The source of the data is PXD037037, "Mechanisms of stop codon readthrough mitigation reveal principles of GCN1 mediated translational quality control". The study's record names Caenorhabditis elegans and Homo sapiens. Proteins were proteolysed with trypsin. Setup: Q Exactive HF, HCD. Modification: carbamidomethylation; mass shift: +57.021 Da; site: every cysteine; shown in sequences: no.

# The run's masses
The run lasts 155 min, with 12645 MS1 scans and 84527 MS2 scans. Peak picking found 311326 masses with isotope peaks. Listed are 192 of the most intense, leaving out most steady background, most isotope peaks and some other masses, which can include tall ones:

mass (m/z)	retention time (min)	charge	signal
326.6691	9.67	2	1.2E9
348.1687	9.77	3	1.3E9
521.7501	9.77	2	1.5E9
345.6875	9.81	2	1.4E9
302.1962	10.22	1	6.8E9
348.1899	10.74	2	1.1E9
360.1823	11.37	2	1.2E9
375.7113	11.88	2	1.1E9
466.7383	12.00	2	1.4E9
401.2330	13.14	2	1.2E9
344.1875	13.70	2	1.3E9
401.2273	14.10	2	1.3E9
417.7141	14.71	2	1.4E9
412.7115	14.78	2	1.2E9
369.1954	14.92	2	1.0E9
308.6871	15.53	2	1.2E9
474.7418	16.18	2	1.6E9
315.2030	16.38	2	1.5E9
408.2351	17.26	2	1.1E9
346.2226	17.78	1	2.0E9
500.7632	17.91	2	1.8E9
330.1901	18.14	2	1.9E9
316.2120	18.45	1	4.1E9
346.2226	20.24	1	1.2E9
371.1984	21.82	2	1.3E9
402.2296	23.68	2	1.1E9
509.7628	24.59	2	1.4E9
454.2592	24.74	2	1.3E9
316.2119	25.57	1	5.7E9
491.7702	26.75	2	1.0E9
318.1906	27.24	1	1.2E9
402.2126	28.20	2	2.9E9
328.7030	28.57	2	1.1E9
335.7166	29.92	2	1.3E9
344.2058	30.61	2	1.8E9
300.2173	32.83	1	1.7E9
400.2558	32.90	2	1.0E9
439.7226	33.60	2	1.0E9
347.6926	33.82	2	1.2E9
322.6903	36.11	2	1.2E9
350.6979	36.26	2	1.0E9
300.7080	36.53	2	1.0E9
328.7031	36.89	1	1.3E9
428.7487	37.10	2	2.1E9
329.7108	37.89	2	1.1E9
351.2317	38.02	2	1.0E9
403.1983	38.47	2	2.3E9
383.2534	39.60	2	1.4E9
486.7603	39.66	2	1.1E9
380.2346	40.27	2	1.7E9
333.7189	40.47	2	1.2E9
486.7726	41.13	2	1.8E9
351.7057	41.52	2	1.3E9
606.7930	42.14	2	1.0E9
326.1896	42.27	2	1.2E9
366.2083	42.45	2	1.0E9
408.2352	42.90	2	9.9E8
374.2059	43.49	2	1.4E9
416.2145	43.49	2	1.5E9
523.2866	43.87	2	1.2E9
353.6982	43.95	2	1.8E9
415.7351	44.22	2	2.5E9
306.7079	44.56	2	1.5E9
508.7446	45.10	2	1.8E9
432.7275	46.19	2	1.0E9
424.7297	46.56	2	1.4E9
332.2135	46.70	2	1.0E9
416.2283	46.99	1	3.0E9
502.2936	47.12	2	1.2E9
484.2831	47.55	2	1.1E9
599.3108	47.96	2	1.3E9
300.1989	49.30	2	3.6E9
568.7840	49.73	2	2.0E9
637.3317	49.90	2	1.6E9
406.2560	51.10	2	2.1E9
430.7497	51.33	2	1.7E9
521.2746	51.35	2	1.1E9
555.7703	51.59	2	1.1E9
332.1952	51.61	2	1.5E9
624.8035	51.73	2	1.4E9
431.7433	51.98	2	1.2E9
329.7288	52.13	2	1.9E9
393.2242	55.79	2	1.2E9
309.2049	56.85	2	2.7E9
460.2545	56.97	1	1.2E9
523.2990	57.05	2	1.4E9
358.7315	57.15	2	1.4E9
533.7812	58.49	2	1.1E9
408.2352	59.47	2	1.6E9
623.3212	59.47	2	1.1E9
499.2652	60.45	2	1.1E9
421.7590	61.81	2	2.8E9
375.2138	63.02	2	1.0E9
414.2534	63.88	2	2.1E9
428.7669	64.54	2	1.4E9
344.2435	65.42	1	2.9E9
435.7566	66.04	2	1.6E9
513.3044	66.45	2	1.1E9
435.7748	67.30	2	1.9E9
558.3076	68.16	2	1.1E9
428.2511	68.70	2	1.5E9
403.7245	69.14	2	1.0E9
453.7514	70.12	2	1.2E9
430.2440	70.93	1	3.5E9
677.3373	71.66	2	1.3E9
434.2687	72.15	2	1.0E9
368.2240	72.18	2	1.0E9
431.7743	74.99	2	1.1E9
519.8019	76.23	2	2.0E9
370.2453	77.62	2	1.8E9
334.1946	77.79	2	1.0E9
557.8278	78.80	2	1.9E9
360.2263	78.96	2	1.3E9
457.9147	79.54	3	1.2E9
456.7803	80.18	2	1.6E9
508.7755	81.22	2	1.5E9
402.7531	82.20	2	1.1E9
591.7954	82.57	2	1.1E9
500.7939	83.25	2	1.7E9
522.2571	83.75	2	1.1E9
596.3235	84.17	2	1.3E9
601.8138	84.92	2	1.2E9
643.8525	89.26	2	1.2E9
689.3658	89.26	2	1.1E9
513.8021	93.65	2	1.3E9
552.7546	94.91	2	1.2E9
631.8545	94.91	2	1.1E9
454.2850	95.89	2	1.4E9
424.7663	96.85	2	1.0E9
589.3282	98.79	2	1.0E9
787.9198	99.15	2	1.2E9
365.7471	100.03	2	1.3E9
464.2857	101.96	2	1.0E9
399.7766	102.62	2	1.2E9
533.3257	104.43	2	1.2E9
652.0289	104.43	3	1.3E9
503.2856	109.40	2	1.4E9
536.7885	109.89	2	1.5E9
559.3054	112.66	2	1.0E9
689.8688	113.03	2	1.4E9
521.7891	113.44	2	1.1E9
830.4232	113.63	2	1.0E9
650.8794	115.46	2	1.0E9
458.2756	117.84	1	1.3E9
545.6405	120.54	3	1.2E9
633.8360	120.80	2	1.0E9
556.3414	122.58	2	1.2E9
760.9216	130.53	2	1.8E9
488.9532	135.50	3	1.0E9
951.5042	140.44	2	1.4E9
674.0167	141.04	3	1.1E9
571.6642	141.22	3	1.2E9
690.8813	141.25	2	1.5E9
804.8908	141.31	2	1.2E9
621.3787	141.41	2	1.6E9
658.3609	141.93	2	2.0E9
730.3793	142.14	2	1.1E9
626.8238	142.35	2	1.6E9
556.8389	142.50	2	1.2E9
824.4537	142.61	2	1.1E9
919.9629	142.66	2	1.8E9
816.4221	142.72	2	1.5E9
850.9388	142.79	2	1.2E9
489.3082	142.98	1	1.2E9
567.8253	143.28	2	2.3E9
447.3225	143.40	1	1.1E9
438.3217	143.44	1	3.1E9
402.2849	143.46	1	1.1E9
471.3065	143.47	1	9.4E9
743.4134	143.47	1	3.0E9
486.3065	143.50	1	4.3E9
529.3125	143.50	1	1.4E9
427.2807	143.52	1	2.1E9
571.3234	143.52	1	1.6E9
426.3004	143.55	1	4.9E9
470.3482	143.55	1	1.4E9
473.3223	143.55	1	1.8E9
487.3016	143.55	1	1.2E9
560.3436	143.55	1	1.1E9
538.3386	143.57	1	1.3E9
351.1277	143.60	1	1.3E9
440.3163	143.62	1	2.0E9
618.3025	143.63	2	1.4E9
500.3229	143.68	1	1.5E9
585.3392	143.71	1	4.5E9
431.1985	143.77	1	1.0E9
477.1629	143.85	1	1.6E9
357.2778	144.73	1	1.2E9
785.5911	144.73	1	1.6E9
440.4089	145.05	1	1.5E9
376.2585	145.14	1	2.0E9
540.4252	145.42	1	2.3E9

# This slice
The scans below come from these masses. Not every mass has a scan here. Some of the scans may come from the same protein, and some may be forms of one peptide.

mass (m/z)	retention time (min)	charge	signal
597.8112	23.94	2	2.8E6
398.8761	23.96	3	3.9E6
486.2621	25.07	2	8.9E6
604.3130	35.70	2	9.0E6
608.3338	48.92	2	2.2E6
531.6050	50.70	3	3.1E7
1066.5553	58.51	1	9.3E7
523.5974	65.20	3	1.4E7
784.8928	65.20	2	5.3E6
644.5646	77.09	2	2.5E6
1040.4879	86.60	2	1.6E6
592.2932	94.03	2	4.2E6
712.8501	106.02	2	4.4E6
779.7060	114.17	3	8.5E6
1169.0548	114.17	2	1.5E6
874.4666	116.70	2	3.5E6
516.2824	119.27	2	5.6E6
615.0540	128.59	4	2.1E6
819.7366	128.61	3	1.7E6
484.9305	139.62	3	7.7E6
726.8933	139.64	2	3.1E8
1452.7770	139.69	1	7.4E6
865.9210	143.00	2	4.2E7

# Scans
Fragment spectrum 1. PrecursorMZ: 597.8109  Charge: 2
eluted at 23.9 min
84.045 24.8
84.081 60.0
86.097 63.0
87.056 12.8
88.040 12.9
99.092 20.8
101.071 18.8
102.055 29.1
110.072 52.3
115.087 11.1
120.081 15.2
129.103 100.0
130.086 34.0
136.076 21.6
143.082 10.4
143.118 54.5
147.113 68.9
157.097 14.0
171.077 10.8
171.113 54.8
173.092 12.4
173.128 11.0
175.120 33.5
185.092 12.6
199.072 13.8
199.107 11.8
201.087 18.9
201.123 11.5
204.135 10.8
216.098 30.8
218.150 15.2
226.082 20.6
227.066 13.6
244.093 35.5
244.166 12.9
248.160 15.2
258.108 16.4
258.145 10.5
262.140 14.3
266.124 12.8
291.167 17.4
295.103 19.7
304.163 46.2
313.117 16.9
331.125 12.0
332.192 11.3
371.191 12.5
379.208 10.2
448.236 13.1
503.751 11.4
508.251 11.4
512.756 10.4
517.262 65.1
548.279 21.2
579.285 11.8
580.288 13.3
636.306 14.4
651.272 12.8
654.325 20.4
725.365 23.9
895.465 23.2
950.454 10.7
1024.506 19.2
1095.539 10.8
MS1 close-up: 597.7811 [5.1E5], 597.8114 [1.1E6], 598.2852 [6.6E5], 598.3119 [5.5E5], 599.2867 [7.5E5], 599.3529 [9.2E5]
Call: VAEGLAHPESGK (prob. 99%)
Peaks accounted for:
m/z 84.045: imm E-H2O
m/z 84.081: imm K-NH3
m/z 86.097: imm L/I
m/z 102.055: imm E
m/z 110.072: imm H
m/z 129.103: y1-H2O
m/z 130.086: y1-NH3
m/z 143.118: a2
m/z 147.113: y1
m/z 171.113: b2
m/z 173.092: int AE-CO
m/z 201.087: int AE
m/z 204.135: y2
m/z 258.108: int AEG
m/z 291.167: y3
m/z 371.191: int AEGL
m/z 379.208: b8-H2O++
m/z 448.236: y9++
m/z 503.751: y10-H2O++
m/z 512.756: y10++
m/z 517.262: y5
m/z 548.279: y11++
m/z 636.306: y6-H2O
m/z 654.325: y6
m/z 725.365: y7
m/z 895.465: y9
m/z 1024.506: y10
m/z 1095.539: y11

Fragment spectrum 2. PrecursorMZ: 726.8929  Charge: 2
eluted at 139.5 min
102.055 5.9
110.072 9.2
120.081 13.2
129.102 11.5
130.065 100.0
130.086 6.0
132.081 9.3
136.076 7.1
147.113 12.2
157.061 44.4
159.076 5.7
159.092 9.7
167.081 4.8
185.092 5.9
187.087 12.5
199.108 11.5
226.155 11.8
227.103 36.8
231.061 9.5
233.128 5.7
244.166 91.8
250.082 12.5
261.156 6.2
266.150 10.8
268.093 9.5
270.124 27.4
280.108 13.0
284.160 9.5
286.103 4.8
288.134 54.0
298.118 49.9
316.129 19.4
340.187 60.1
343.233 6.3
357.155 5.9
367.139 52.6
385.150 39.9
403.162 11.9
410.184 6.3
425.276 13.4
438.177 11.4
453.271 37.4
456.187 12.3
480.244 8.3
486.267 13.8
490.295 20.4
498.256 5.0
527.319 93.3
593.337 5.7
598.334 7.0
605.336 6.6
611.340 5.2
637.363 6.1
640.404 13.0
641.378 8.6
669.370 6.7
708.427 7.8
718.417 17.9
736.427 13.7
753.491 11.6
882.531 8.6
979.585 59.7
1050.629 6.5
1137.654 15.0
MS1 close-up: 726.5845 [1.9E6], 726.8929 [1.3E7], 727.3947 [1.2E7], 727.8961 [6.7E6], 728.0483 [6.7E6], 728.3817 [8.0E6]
Call: EWSAPELLPSVPK (prob. 99%)
Peaks accounted for:
m/z 102.055: a1
m/z 129.102: y1-H2O
m/z 130.086: y1-NH3
m/z 147.113: y1
m/z 159.076: int SA
m/z 159.092: imm W
m/z 167.081: int PS-H2O
m/z 185.092: int PS
m/z 199.108: int PE-CO
m/z 226.155: y2-H2O
m/z 227.103: int PE
m/z 244.166: y2
m/z 266.150: int PSV-H2O
m/z 284.160: int PSV
m/z 288.134: a2
m/z 298.118: b2-H2O
m/z 316.129: b2
m/z 340.187: int PEL
m/z 343.233: y3
m/z 385.150: b3-H2O
m/z 403.162: b3
m/z 453.271: int PELL
m/z 456.187: b4-H2O
m/z 490.295: y9++
m/z 527.319: y5
m/z 640.404: y6
m/z 753.491: y7
m/z 882.531: y8
m/z 979.585: y9
m/z 1050.629: y10
m/z 1137.654: y11

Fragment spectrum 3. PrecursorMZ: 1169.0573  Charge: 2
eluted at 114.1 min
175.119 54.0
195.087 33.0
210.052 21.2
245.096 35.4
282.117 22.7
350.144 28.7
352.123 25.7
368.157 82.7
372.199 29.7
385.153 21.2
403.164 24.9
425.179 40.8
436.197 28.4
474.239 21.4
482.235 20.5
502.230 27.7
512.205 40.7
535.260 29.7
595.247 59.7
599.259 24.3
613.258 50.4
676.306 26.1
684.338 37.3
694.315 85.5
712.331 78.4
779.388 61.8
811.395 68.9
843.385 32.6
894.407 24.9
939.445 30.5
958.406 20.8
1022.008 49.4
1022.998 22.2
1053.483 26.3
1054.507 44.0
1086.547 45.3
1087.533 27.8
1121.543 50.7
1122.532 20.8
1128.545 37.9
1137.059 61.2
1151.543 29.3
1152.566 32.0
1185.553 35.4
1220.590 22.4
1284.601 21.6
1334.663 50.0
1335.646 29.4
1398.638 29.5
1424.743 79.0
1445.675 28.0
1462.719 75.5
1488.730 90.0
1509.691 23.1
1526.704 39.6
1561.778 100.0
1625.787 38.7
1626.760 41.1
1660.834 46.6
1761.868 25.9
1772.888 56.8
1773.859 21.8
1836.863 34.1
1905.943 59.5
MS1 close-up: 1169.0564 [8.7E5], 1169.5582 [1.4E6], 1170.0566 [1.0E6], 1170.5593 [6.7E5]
Call: TEHGSTVVQNVNIDMIYGGM[+15.9949]R (prob. 99%)
Peaks accounted for:
m/z 175.119: y1
m/z 282.117: int HGS
m/z 350.144: b3-H2O
m/z 368.157: b3
m/z 372.199: y4-CH4SO
m/z 425.179: b4
m/z 436.197: y4
m/z 512.205: b5
m/z 535.260: y5-CH4SO
m/z 595.247: b6-H2O
m/z 599.259: y5
m/z 613.258: b6
m/z 694.315: b7-H2O
m/z 712.331: b7
m/z 779.388: y7-CH4SO
m/z 811.395: b8
m/z 843.385: y7
m/z 939.445: b9
m/z 958.406: y8
m/z 1053.483: b10
m/z 1121.543: y10-CH4SO
m/z 1137.059: precursor-CH4SO++
m/z 1152.566: b11
m/z 1185.553: y10
m/z 1284.601: y11
m/z 1398.638: y12
m/z 1462.719: y13-CH4SO
m/z 1509.691: y13-NH3
m/z 1526.704: y13
m/z 1561.778: y14-CH4SO
m/z 1625.787: b15
m/z 1905.943: y18-CH4SO

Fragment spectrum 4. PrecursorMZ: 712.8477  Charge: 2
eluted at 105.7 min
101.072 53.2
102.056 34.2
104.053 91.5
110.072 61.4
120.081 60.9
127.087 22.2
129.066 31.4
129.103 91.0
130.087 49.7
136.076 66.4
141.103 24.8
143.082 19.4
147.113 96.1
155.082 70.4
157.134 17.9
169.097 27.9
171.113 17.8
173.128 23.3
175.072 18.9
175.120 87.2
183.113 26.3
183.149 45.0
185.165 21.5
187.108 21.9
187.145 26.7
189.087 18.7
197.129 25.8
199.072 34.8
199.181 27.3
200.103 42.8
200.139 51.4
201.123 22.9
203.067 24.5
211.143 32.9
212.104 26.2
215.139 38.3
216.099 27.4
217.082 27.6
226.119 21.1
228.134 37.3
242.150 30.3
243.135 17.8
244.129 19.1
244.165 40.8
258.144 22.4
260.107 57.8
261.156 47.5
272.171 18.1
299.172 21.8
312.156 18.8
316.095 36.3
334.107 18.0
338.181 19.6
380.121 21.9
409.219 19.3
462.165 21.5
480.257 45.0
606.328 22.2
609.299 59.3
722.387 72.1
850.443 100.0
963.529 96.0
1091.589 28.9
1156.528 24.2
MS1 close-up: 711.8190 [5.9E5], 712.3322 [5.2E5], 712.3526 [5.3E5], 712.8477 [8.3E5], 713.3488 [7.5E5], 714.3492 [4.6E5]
Call: DSMQLQLEAAYR (prob. 99%)
Peaks accounted for:
m/z 101.072: imm Q
m/z 102.056: imm E
m/z 104.053: imm M
m/z 136.076: imm Y
m/z 175.072: a2
m/z 175.120: y1
m/z 203.067: b2
m/z 316.095: b3-H2O
m/z 334.107: b3
m/z 338.181: y2
m/z 409.219: y3
m/z 462.165: b4
m/z 480.257: y4
m/z 609.299: y5
m/z 722.387: y6
m/z 850.443: y7
m/z 963.529: y8
m/z 1091.589: y9

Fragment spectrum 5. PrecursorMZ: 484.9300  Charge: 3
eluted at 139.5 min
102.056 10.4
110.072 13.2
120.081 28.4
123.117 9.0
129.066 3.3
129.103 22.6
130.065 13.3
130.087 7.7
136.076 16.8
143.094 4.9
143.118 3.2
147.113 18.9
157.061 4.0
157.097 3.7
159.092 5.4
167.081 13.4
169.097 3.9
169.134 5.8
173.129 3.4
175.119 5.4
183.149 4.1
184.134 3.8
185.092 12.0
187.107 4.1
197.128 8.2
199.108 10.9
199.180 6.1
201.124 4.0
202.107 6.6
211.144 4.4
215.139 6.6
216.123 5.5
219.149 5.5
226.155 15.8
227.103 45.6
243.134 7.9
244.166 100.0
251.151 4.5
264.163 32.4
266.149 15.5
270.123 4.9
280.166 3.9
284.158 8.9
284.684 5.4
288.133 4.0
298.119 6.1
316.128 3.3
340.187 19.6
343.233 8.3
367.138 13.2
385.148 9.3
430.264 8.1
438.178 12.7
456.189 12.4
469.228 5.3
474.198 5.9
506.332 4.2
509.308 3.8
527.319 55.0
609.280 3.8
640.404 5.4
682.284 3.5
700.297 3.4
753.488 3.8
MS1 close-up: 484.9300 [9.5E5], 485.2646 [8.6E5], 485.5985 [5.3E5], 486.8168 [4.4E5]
The same neutral mass as scan 2, in a different charge state and at about the same time. The peaks in common include scan 2's b2, y1, y2, y3, y5, y6 and y7.
Call: EWSAPELLPSVPK (prob. 99%)
Peaks accounted for:
m/z 102.056: a1
m/z 129.103: y1-H2O
m/z 130.087: y1-NH3
m/z 147.113: y1
m/z 157.097: int PS-CO
m/z 159.092: imm W
m/z 167.081: int PS-H2O
m/z 169.097: int AP
m/z 169.134: int VP-CO
m/z 183.149: int LP-CO
m/z 185.092: int PS
m/z 187.107: int SV
m/z 197.128: int VP
m/z 199.108: int PE-CO
m/z 211.144: int LP
m/z 215.139: int EL-CO
m/z 226.155: y2-H2O
m/z 227.103: int PE
m/z 243.134: int EL
m/z 244.166: y2
m/z 264.163: y5++
m/z 266.149: int PSV-H2O
m/z 284.158: int PSV
m/z 288.133: a2
m/z 298.119: b2-H2O
m/z 316.128: b2
m/z 340.187: int PEL
m/z 343.233: y3
m/z 385.148: b3-H2O
m/z 430.264: y4
m/z 456.189: b4-H2O
m/z 474.198: b4
m/z 509.308: y5-H2O
m/z 527.319: y5
m/z 640.404: y6
m/z 682.284: b6-H2O
m/z 700.297: b6
m/z 753.488: y7

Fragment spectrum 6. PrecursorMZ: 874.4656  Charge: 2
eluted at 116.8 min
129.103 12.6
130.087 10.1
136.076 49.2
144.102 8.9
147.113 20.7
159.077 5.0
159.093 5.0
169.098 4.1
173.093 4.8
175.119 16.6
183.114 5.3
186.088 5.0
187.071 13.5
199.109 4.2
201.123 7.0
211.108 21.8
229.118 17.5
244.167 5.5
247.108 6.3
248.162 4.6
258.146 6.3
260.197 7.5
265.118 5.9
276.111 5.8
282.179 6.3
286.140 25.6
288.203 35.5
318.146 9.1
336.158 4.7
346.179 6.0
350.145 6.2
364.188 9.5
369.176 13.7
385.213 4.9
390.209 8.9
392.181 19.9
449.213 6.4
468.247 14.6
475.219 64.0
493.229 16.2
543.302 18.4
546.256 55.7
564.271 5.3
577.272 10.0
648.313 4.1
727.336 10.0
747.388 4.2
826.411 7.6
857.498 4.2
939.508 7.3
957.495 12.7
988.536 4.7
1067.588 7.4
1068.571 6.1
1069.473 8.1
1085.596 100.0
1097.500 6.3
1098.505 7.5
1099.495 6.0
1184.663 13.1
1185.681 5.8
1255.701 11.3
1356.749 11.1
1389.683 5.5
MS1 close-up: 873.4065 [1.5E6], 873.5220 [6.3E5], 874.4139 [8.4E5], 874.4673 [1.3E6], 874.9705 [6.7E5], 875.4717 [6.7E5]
Call: [+42.0106]-SVYTAVPGVSRDDVIK (prob. 99%)
Peaks accounted for:
m/z 129.103: y1-H2O
m/z 130.087: y1-NH3
m/z 136.076: imm Y
m/z 147.113: y1
m/z 173.093: int TA
m/z 201.123: a2
m/z 211.108: b2-H2O
m/z 229.118: b2
m/z 247.108: int YT-H2O
m/z 260.197: y2
m/z 265.118: int YT
m/z 318.146: int YTA-H2O
m/z 336.158: int YTA
m/z 364.188: a3
m/z 392.181: b3
m/z 475.219: b4-H2O
m/z 493.229: b4
m/z 543.302: y10++
m/z 546.256: b5-H2O
m/z 564.271: b5
m/z 988.536: y9
m/z 1067.588: y10-H2O
m/z 1068.571: y10-NH3
m/z 1085.596: y10
m/z 1184.663: y11
m/z 1255.701: y12
m/z 1356.749: y13

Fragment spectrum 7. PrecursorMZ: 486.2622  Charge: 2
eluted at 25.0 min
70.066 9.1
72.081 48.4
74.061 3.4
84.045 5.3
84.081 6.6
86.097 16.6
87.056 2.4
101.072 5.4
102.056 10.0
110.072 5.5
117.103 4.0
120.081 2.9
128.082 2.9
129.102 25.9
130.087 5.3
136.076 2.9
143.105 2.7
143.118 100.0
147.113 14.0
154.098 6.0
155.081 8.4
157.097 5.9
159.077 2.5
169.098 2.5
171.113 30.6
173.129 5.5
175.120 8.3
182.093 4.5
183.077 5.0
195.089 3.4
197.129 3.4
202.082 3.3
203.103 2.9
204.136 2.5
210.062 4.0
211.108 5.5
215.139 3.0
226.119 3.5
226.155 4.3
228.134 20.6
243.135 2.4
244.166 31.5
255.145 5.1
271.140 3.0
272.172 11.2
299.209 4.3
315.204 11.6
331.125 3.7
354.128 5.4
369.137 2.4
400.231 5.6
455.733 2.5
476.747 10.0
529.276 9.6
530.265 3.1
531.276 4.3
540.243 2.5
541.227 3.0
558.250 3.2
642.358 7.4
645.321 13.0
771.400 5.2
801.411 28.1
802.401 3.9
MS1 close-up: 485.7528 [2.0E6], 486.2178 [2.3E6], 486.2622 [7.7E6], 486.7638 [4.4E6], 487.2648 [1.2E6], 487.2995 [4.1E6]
Call: AVGVNSEAPK (prob. 99%)
Peaks accounted for:
m/z 70.066: imm P
m/z 72.081: imm V
m/z 84.045: imm E-H2O
m/z 84.081: imm K-NH3
m/z 87.056: imm N
m/z 102.056: imm E
m/z 129.102: y1-H2O
m/z 130.087: y1-NH3
m/z 143.118: a2
m/z 147.113: y1
m/z 157.097: int VG
m/z 169.098: int AP
m/z 171.113: b2
m/z 202.082: int NS
m/z 226.155: y2-H2O
m/z 228.134: b3
m/z 244.166: y2
m/z 271.140: int GVN
m/z 315.204: y3
m/z 331.125: int NSE
m/z 531.276: y5
m/z 645.321: y6
m/z 801.411: y8

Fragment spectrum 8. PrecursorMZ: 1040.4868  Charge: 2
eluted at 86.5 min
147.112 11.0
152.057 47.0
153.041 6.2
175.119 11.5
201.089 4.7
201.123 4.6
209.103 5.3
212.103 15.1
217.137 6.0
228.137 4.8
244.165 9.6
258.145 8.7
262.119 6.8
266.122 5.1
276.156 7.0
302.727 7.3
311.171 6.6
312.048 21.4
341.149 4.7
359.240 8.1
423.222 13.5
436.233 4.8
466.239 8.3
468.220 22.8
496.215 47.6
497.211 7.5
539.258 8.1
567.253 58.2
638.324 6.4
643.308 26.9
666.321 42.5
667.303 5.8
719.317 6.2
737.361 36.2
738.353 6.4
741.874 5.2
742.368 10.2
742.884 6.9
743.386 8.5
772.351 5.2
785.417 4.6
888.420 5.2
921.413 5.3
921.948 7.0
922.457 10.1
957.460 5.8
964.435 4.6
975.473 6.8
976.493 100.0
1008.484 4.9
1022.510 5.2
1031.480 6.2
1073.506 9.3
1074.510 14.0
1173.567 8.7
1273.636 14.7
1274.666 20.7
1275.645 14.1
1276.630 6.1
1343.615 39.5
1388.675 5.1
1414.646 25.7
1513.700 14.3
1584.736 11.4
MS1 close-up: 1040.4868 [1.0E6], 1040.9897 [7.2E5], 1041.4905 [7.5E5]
Call: GAATGHAVAPSSDNSIGYFEK via the M+1 peak (prob. 85%)
Peaks accounted for:
m/z 147.112: y1
m/z 258.145: y2-H2O
m/z 276.156: y2
m/z 423.222: y3
m/z 643.308: y5
m/z 738.353: b17-H2O++
m/z 957.460: y8
m/z 1031.480: precursor-NH3++
m/z 1343.615: y12
m/z 1414.646: y13
m/z 1513.700: y14
m/z 1584.736: y15

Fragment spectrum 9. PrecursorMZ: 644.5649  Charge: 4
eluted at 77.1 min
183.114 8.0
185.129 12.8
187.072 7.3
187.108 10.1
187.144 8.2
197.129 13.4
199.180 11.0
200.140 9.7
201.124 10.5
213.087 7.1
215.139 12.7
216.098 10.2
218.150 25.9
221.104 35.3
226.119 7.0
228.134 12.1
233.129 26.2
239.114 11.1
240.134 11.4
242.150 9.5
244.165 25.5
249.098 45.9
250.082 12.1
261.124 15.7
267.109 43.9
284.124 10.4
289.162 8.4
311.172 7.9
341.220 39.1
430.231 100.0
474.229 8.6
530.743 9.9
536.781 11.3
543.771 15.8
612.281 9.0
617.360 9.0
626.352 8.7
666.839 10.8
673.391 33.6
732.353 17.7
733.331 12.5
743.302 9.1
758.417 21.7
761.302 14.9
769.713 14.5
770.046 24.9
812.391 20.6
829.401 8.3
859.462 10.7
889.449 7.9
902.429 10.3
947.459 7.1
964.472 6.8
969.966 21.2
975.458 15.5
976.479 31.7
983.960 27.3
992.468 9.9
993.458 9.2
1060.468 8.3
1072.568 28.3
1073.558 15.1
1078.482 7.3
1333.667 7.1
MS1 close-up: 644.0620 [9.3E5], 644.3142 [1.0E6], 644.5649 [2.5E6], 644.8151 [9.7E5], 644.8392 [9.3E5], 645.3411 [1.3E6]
Call: EHPDRDLTNYPYPSRPMYPPK via the M+2 peak (prob. 90%)
Peaks accounted for:
m/z 239.114: a2
m/z 244.165: y2
m/z 249.098: b2-H2O
m/z 267.109: b2
m/z 341.220: y3
m/z 530.743: b9-H2O++
m/z 536.781: y9++
m/z 612.281: b10-H2O++
m/z 666.839: y11++
m/z 732.353: int PSRPMY
m/z 769.713: y19+++
m/z 770.046: y19+++ isotope
m/z 969.966: b16++
m/z 1060.468: b9-H2O
m/z 1072.568: y9
m/z 1078.482: b9

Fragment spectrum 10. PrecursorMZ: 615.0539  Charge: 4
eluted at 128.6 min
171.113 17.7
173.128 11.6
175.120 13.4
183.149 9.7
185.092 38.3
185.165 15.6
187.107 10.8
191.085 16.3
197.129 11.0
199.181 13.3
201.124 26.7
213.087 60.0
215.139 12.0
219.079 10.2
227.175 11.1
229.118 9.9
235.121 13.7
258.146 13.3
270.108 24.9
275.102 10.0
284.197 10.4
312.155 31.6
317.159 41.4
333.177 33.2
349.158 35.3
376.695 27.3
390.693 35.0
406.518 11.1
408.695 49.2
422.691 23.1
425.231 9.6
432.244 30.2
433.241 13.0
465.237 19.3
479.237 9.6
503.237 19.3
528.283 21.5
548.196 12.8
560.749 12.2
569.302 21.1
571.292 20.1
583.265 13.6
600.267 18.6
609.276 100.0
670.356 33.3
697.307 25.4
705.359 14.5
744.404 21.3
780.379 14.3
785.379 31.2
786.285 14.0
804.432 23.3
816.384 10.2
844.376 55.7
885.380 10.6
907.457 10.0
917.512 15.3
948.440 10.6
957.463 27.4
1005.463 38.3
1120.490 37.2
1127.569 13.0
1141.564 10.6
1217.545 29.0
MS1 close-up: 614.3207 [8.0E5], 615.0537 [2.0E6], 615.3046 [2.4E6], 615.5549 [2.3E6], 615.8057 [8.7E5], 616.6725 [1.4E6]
Call: M[+15.9949]ANIHNFILGLPDGYDTHVGEK (prob. 99%)
Peaks accounted for:
m/z 171.113: int LG
m/z 185.092: int PD-CO
m/z 191.085: a2
m/z 199.181: int IL-CO
m/z 213.087: int PD
m/z 219.079: b2
m/z 227.175: int IL
m/z 258.146: y2-H2O
m/z 270.108: int PDG
m/z 284.197: int ILG
m/z 333.177: y3
m/z 349.158: b6++
m/z 406.518: y11+++
m/z 422.691: b7++
m/z 432.244: y4
m/z 479.237: b8++
m/z 503.237: y9++
m/z 548.196: int PDGYD
m/z 560.749: y10++
m/z 569.302: y5
m/z 583.265: b5
m/z 600.267: y11-H2O++
m/z 609.276: y11++
m/z 670.356: y6
m/z 697.307: b6
m/z 780.379: b7-CH4SO
m/z 785.379: y7
m/z 816.384: a7
m/z 844.376: b7
m/z 948.440: y8
m/z 957.463: b8
m/z 1005.463: y9
m/z 1120.490: y10
m/z 1127.569: b10
m/z 1217.545: y11

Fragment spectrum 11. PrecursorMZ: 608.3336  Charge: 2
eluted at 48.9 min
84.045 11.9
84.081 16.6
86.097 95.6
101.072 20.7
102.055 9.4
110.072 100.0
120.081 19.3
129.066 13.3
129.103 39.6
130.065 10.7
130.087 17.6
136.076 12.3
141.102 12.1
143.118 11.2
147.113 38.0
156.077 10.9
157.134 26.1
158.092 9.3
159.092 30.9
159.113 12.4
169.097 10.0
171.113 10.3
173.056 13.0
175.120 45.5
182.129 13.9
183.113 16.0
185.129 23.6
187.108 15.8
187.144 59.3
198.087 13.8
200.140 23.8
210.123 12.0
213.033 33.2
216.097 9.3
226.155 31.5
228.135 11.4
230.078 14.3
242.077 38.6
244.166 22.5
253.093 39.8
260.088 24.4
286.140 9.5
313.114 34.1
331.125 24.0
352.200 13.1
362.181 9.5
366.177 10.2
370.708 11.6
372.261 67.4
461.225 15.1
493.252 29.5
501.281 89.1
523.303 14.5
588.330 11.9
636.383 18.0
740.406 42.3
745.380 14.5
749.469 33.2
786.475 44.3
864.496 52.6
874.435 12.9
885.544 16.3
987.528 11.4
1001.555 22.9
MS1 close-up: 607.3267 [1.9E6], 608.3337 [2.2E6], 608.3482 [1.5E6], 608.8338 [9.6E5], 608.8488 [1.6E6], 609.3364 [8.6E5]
Call: DGSAVSVIDPKK (prob. 98%)
Peaks accounted for:
m/z 84.081: imm K-NH3
m/z 86.097: imm L/I
m/z 129.103: y1-H2O
m/z 130.087: y1-NH3
m/z 147.113: y1
m/z 173.056: b2
m/z 198.087: int GSA-H2O
m/z 216.097: int GSA
m/z 242.077: b3-H2O
m/z 260.088: b3
m/z 313.114: b4-H2O
m/z 331.125: b4
m/z 372.261: y3
m/z 786.475: y7
m/z 885.544: y8

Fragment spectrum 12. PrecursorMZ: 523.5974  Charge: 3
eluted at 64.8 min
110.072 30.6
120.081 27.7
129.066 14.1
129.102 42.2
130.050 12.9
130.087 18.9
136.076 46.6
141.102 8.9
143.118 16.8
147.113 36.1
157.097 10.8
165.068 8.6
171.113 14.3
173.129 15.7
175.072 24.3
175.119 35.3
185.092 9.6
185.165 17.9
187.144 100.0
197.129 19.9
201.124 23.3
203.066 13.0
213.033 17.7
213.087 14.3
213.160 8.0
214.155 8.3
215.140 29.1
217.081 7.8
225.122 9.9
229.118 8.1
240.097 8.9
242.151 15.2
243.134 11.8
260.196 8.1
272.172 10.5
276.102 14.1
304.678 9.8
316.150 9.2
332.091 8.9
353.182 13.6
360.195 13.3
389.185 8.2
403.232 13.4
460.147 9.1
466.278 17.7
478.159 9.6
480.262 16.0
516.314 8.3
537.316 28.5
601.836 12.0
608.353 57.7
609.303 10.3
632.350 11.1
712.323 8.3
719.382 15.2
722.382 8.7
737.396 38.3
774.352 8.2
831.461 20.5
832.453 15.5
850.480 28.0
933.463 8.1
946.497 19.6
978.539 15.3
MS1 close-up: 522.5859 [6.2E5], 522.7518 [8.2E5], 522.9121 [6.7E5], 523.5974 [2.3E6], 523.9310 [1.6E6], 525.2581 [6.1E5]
Call: DSM[+15.9949]QLQLEAAYRK (prob. 99%)
Peaks accounted for:
m/z 129.102: y1-H2O
m/z 130.087: y1-NH3
m/z 136.076: imm Y
m/z 147.113: y1
m/z 175.072: a2
m/z 203.066: b2
m/z 304.678: y5++
m/z 332.091: b3-H2O
m/z 360.195: y6-H2O++
m/z 389.185: int M[+15.9949]QL
m/z 460.147: b4-H2O
m/z 466.278: y3
m/z 478.159: b4
m/z 537.316: y4
m/z 601.836: y10-NH3++
m/z 608.353: y5
m/z 719.382: y6-H2O
m/z 737.396: y6
m/z 850.480: y7
m/z 978.539: y8

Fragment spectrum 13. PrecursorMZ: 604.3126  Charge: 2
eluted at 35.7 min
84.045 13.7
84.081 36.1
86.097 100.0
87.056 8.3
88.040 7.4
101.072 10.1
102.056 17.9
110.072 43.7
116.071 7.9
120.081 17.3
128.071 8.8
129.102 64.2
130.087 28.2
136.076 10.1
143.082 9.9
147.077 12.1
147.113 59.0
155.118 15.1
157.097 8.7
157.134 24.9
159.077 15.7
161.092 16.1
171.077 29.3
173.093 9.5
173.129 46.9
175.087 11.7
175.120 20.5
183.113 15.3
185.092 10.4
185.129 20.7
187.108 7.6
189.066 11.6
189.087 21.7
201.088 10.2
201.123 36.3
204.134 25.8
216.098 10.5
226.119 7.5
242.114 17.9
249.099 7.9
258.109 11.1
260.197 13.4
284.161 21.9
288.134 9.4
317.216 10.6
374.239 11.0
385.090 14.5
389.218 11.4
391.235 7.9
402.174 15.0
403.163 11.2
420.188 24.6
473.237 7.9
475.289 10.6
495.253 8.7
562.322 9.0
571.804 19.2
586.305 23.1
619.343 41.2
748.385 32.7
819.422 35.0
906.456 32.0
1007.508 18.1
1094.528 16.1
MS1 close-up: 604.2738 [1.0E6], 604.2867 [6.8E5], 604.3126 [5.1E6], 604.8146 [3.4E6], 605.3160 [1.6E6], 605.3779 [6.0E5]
Call: LSTSAEGSTNLK (prob. 99%)
Peaks accounted for:
m/z 84.045: imm E-H2O
m/z 84.081: imm K-NH3
m/z 86.097: imm L/I
m/z 87.056: imm N
m/z 102.056: imm E
m/z 129.102: y1-H2O
m/z 130.087: y1-NH3
m/z 147.113: y1
m/z 159.077: int SA
m/z 161.092: int ST-CO
m/z 171.077: int ST-H2O
m/z 173.093: int AE-CO
m/z 173.129: a2
m/z 183.113: b2-H2O
m/z 189.087: int ST
m/z 201.088: int AE
m/z 201.123: b2
m/z 216.098: int TN
m/z 258.109: int AEG
m/z 260.197: y2
m/z 284.161: b3-H2O
m/z 374.239: y3
m/z 475.289: y4
m/z 495.253: y10-H2O++
m/z 562.322: y5
m/z 619.343: y6
m/z 748.385: y7
m/z 819.422: y8
m/z 906.456: y9
m/z 1007.508: y10
m/z 1094.528: y11

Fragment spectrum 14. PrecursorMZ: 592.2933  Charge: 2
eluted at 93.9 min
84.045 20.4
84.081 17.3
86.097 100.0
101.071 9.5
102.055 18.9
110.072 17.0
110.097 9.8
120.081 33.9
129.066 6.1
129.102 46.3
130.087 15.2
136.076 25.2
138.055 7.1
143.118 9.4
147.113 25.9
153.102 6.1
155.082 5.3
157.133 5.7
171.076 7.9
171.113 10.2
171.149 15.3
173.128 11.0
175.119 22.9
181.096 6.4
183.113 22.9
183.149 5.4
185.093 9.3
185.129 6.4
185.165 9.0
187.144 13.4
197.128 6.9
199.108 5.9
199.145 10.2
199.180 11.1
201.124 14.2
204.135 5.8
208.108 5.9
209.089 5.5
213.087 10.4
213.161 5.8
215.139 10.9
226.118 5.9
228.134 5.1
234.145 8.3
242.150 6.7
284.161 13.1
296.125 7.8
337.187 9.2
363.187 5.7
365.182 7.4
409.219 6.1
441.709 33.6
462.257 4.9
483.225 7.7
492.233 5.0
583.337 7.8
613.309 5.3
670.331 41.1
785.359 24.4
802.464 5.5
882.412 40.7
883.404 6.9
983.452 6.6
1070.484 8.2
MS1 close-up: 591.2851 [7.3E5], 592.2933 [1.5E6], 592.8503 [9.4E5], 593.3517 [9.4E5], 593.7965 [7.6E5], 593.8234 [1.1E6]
Call: ISTPDGGFFSR (prob. 99%)
Peaks accounted for:
m/z 86.097: imm L/I
m/z 120.081: imm F
m/z 171.113: int TP-CO
m/z 173.128: a2
m/z 175.119: y1
m/z 181.096: int TP-H2O
m/z 183.113: b2-H2O
m/z 185.093: int PD-CO
m/z 199.108: int TP
m/z 201.124: b2
m/z 213.087: int PD
m/z 284.161: b3-H2O
m/z 409.219: y3
m/z 441.709: y8++
m/z 483.225: y9-H2O++
m/z 492.233: y9++
m/z 613.309: y5
m/z 670.331: y6
m/z 785.359: y7
m/z 882.412: y8
m/z 983.452: y9
m/z 1070.484: y10

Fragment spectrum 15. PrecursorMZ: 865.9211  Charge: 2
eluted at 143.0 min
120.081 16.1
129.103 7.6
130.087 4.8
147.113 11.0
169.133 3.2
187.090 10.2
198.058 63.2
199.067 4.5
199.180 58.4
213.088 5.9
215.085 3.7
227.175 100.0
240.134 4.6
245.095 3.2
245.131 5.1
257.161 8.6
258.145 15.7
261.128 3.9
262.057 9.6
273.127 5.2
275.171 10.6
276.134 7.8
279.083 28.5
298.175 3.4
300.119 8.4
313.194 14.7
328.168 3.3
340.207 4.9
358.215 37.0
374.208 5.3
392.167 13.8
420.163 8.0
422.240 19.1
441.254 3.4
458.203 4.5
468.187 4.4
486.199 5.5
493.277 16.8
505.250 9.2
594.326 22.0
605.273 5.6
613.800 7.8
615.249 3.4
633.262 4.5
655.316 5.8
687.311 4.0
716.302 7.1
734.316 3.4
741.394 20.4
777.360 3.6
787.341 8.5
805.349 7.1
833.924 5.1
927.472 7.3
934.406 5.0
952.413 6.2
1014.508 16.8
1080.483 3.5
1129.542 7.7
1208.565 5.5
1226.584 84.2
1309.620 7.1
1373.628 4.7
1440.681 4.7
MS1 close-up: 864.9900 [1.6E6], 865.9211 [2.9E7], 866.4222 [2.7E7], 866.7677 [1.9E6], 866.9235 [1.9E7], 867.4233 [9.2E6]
Call: LLMM[+15.9949]PDSWFTAFQK (prob. 99%)
Peaks accounted for:
m/z 120.081: imm F
m/z 129.103: y1-H2O
m/z 130.087: y1-NH3
m/z 147.113: y1
m/z 199.180: a2
m/z 213.088: int PD
m/z 227.175: b2
m/z 245.095: int M[+15.9949]P
m/z 245.131: int LM
m/z 257.161: y2-H2O
m/z 258.145: y2-NH3
m/z 275.171: y2
m/z 276.134: int FQ
m/z 279.083: int MM[+15.9949]
m/z 300.119: int PDS
m/z 340.207: b3-H2O
m/z 358.215: b3
m/z 392.167: int LMM[+15.9949]
m/z 422.240: y3
m/z 441.254: b4-CH4SO
m/z 486.199: int PDSW
m/z 493.277: y4
m/z 505.250: b4
m/z 594.326: y5
m/z 613.800: y10++
m/z 655.316: y11-CH4SO++
m/z 687.311: y11++
m/z 734.316: int PDSWFT
m/z 741.394: y6
m/z 833.924: precursor-CH4SO++
m/z 927.472: y7
m/z 1014.508: y8
m/z 1129.542: y9
m/z 1208.565: y10-H2O
m/z 1226.584: y10
m/z 1309.620: y11-CH4SO
m/z 1373.628: y11

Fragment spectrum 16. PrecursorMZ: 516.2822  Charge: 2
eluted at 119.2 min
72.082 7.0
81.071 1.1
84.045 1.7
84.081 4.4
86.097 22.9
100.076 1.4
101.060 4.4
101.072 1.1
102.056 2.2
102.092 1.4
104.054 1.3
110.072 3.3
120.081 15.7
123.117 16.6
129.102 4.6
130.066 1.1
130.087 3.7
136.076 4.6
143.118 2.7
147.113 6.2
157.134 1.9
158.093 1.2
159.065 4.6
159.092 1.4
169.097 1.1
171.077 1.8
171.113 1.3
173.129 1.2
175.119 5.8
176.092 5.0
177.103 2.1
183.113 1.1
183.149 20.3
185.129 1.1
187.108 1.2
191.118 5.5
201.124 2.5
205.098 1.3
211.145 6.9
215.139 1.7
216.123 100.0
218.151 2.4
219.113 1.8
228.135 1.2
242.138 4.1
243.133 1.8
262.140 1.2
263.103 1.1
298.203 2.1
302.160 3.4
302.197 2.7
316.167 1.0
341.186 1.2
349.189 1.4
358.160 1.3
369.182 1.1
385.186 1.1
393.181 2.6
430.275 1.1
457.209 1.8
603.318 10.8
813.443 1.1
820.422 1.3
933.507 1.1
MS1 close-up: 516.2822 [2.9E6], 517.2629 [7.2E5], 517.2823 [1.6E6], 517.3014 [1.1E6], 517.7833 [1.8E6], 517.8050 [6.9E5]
Call: FAPIPLMDK (prob. 99%)
Peaks accounted for:
m/z 84.081: imm K-NH3
m/z 86.097: imm L/I
m/z 104.054: imm M
m/z 120.081: imm F
m/z 129.102: y1-H2O
m/z 130.087: y1-NH3
m/z 147.113: y1
m/z 191.118: a2
m/z 219.113: b2
m/z 262.140: y2
m/z 302.160: y5++
m/z 316.167: b3
m/z 393.181: y3
m/z 457.209: int PLMD
m/z 603.318: y5

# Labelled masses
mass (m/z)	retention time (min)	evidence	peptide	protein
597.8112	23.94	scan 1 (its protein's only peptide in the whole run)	VAEGLAHPESGK	szy-2 (rests on one peptide)
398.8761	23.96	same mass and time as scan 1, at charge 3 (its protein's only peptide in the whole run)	VAEGLAHPESGK	szy-2 (rests on one peptide)
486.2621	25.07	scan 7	AVGVNSEAPK	T20B12.3
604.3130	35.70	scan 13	LSTSAEGSTNLK	cts-1
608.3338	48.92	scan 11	DGSAVSVIDPKK	cts-1
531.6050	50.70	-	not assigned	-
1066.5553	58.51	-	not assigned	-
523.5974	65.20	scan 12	DSM[+15.9949]QLQLEAAYRK	asb-1
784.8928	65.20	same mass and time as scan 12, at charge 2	DSM[+15.9949]QLQLEAAYRK	asb-1
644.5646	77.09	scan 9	EHPDRDLTNYPYPSRPMYPPK via the M+2 peak	asb-1
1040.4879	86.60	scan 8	GAATGHAVAPSSDNSIGYFEK via the M+1 peak	asb-1
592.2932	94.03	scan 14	ISTPDGGFFSR	smgl-1
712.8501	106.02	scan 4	DSMQLQLEAAYR	asb-1
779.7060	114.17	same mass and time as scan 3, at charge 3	TEHGSTVVQNVNIDMIYGGM[+15.9949]R	cts-1
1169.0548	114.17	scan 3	TEHGSTVVQNVNIDMIYGGM[+15.9949]R	cts-1
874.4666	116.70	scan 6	[+42.0106]-SVYTAVPGVSRDDVIK	ADP/ATP translocase (P91270)
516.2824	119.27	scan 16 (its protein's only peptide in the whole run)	FAPIPLMDK	hacd-1 (rests on one peptide)
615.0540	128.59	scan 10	M[+15.9949]ANIHNFILGLPDGYDTHVGEK	pgp-2
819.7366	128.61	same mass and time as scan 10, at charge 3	M[+15.9949]ANIHNFILGLPDGYDTHVGEK	pgp-2
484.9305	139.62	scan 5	EWSAPELLPSVPK	asb-1
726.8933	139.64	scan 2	EWSAPELLPSVPK	asb-1
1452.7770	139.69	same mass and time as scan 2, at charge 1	EWSAPELLPSVPK	asb-1
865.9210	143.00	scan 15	LLMM[+15.9949]PDSWFTAFQK	asb-1

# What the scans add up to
- Scans 2, 4, 5, 8, 9, 12 and 15: 6 peptides of ATP synthase F(0) complex subunit B1, mitochondrial (asb-1, Q20053). These scans cover residues 21-41, 68-80, 84-104, 107-120 and 224-236 of its 301 residues.
- Scans 3, 11 and 13: 3 peptides of Probable citrate synthase, mitochondrial (cts-1, P34575). These scans cover residues 25-36, 55-75 and 225-236 of its 468 residues.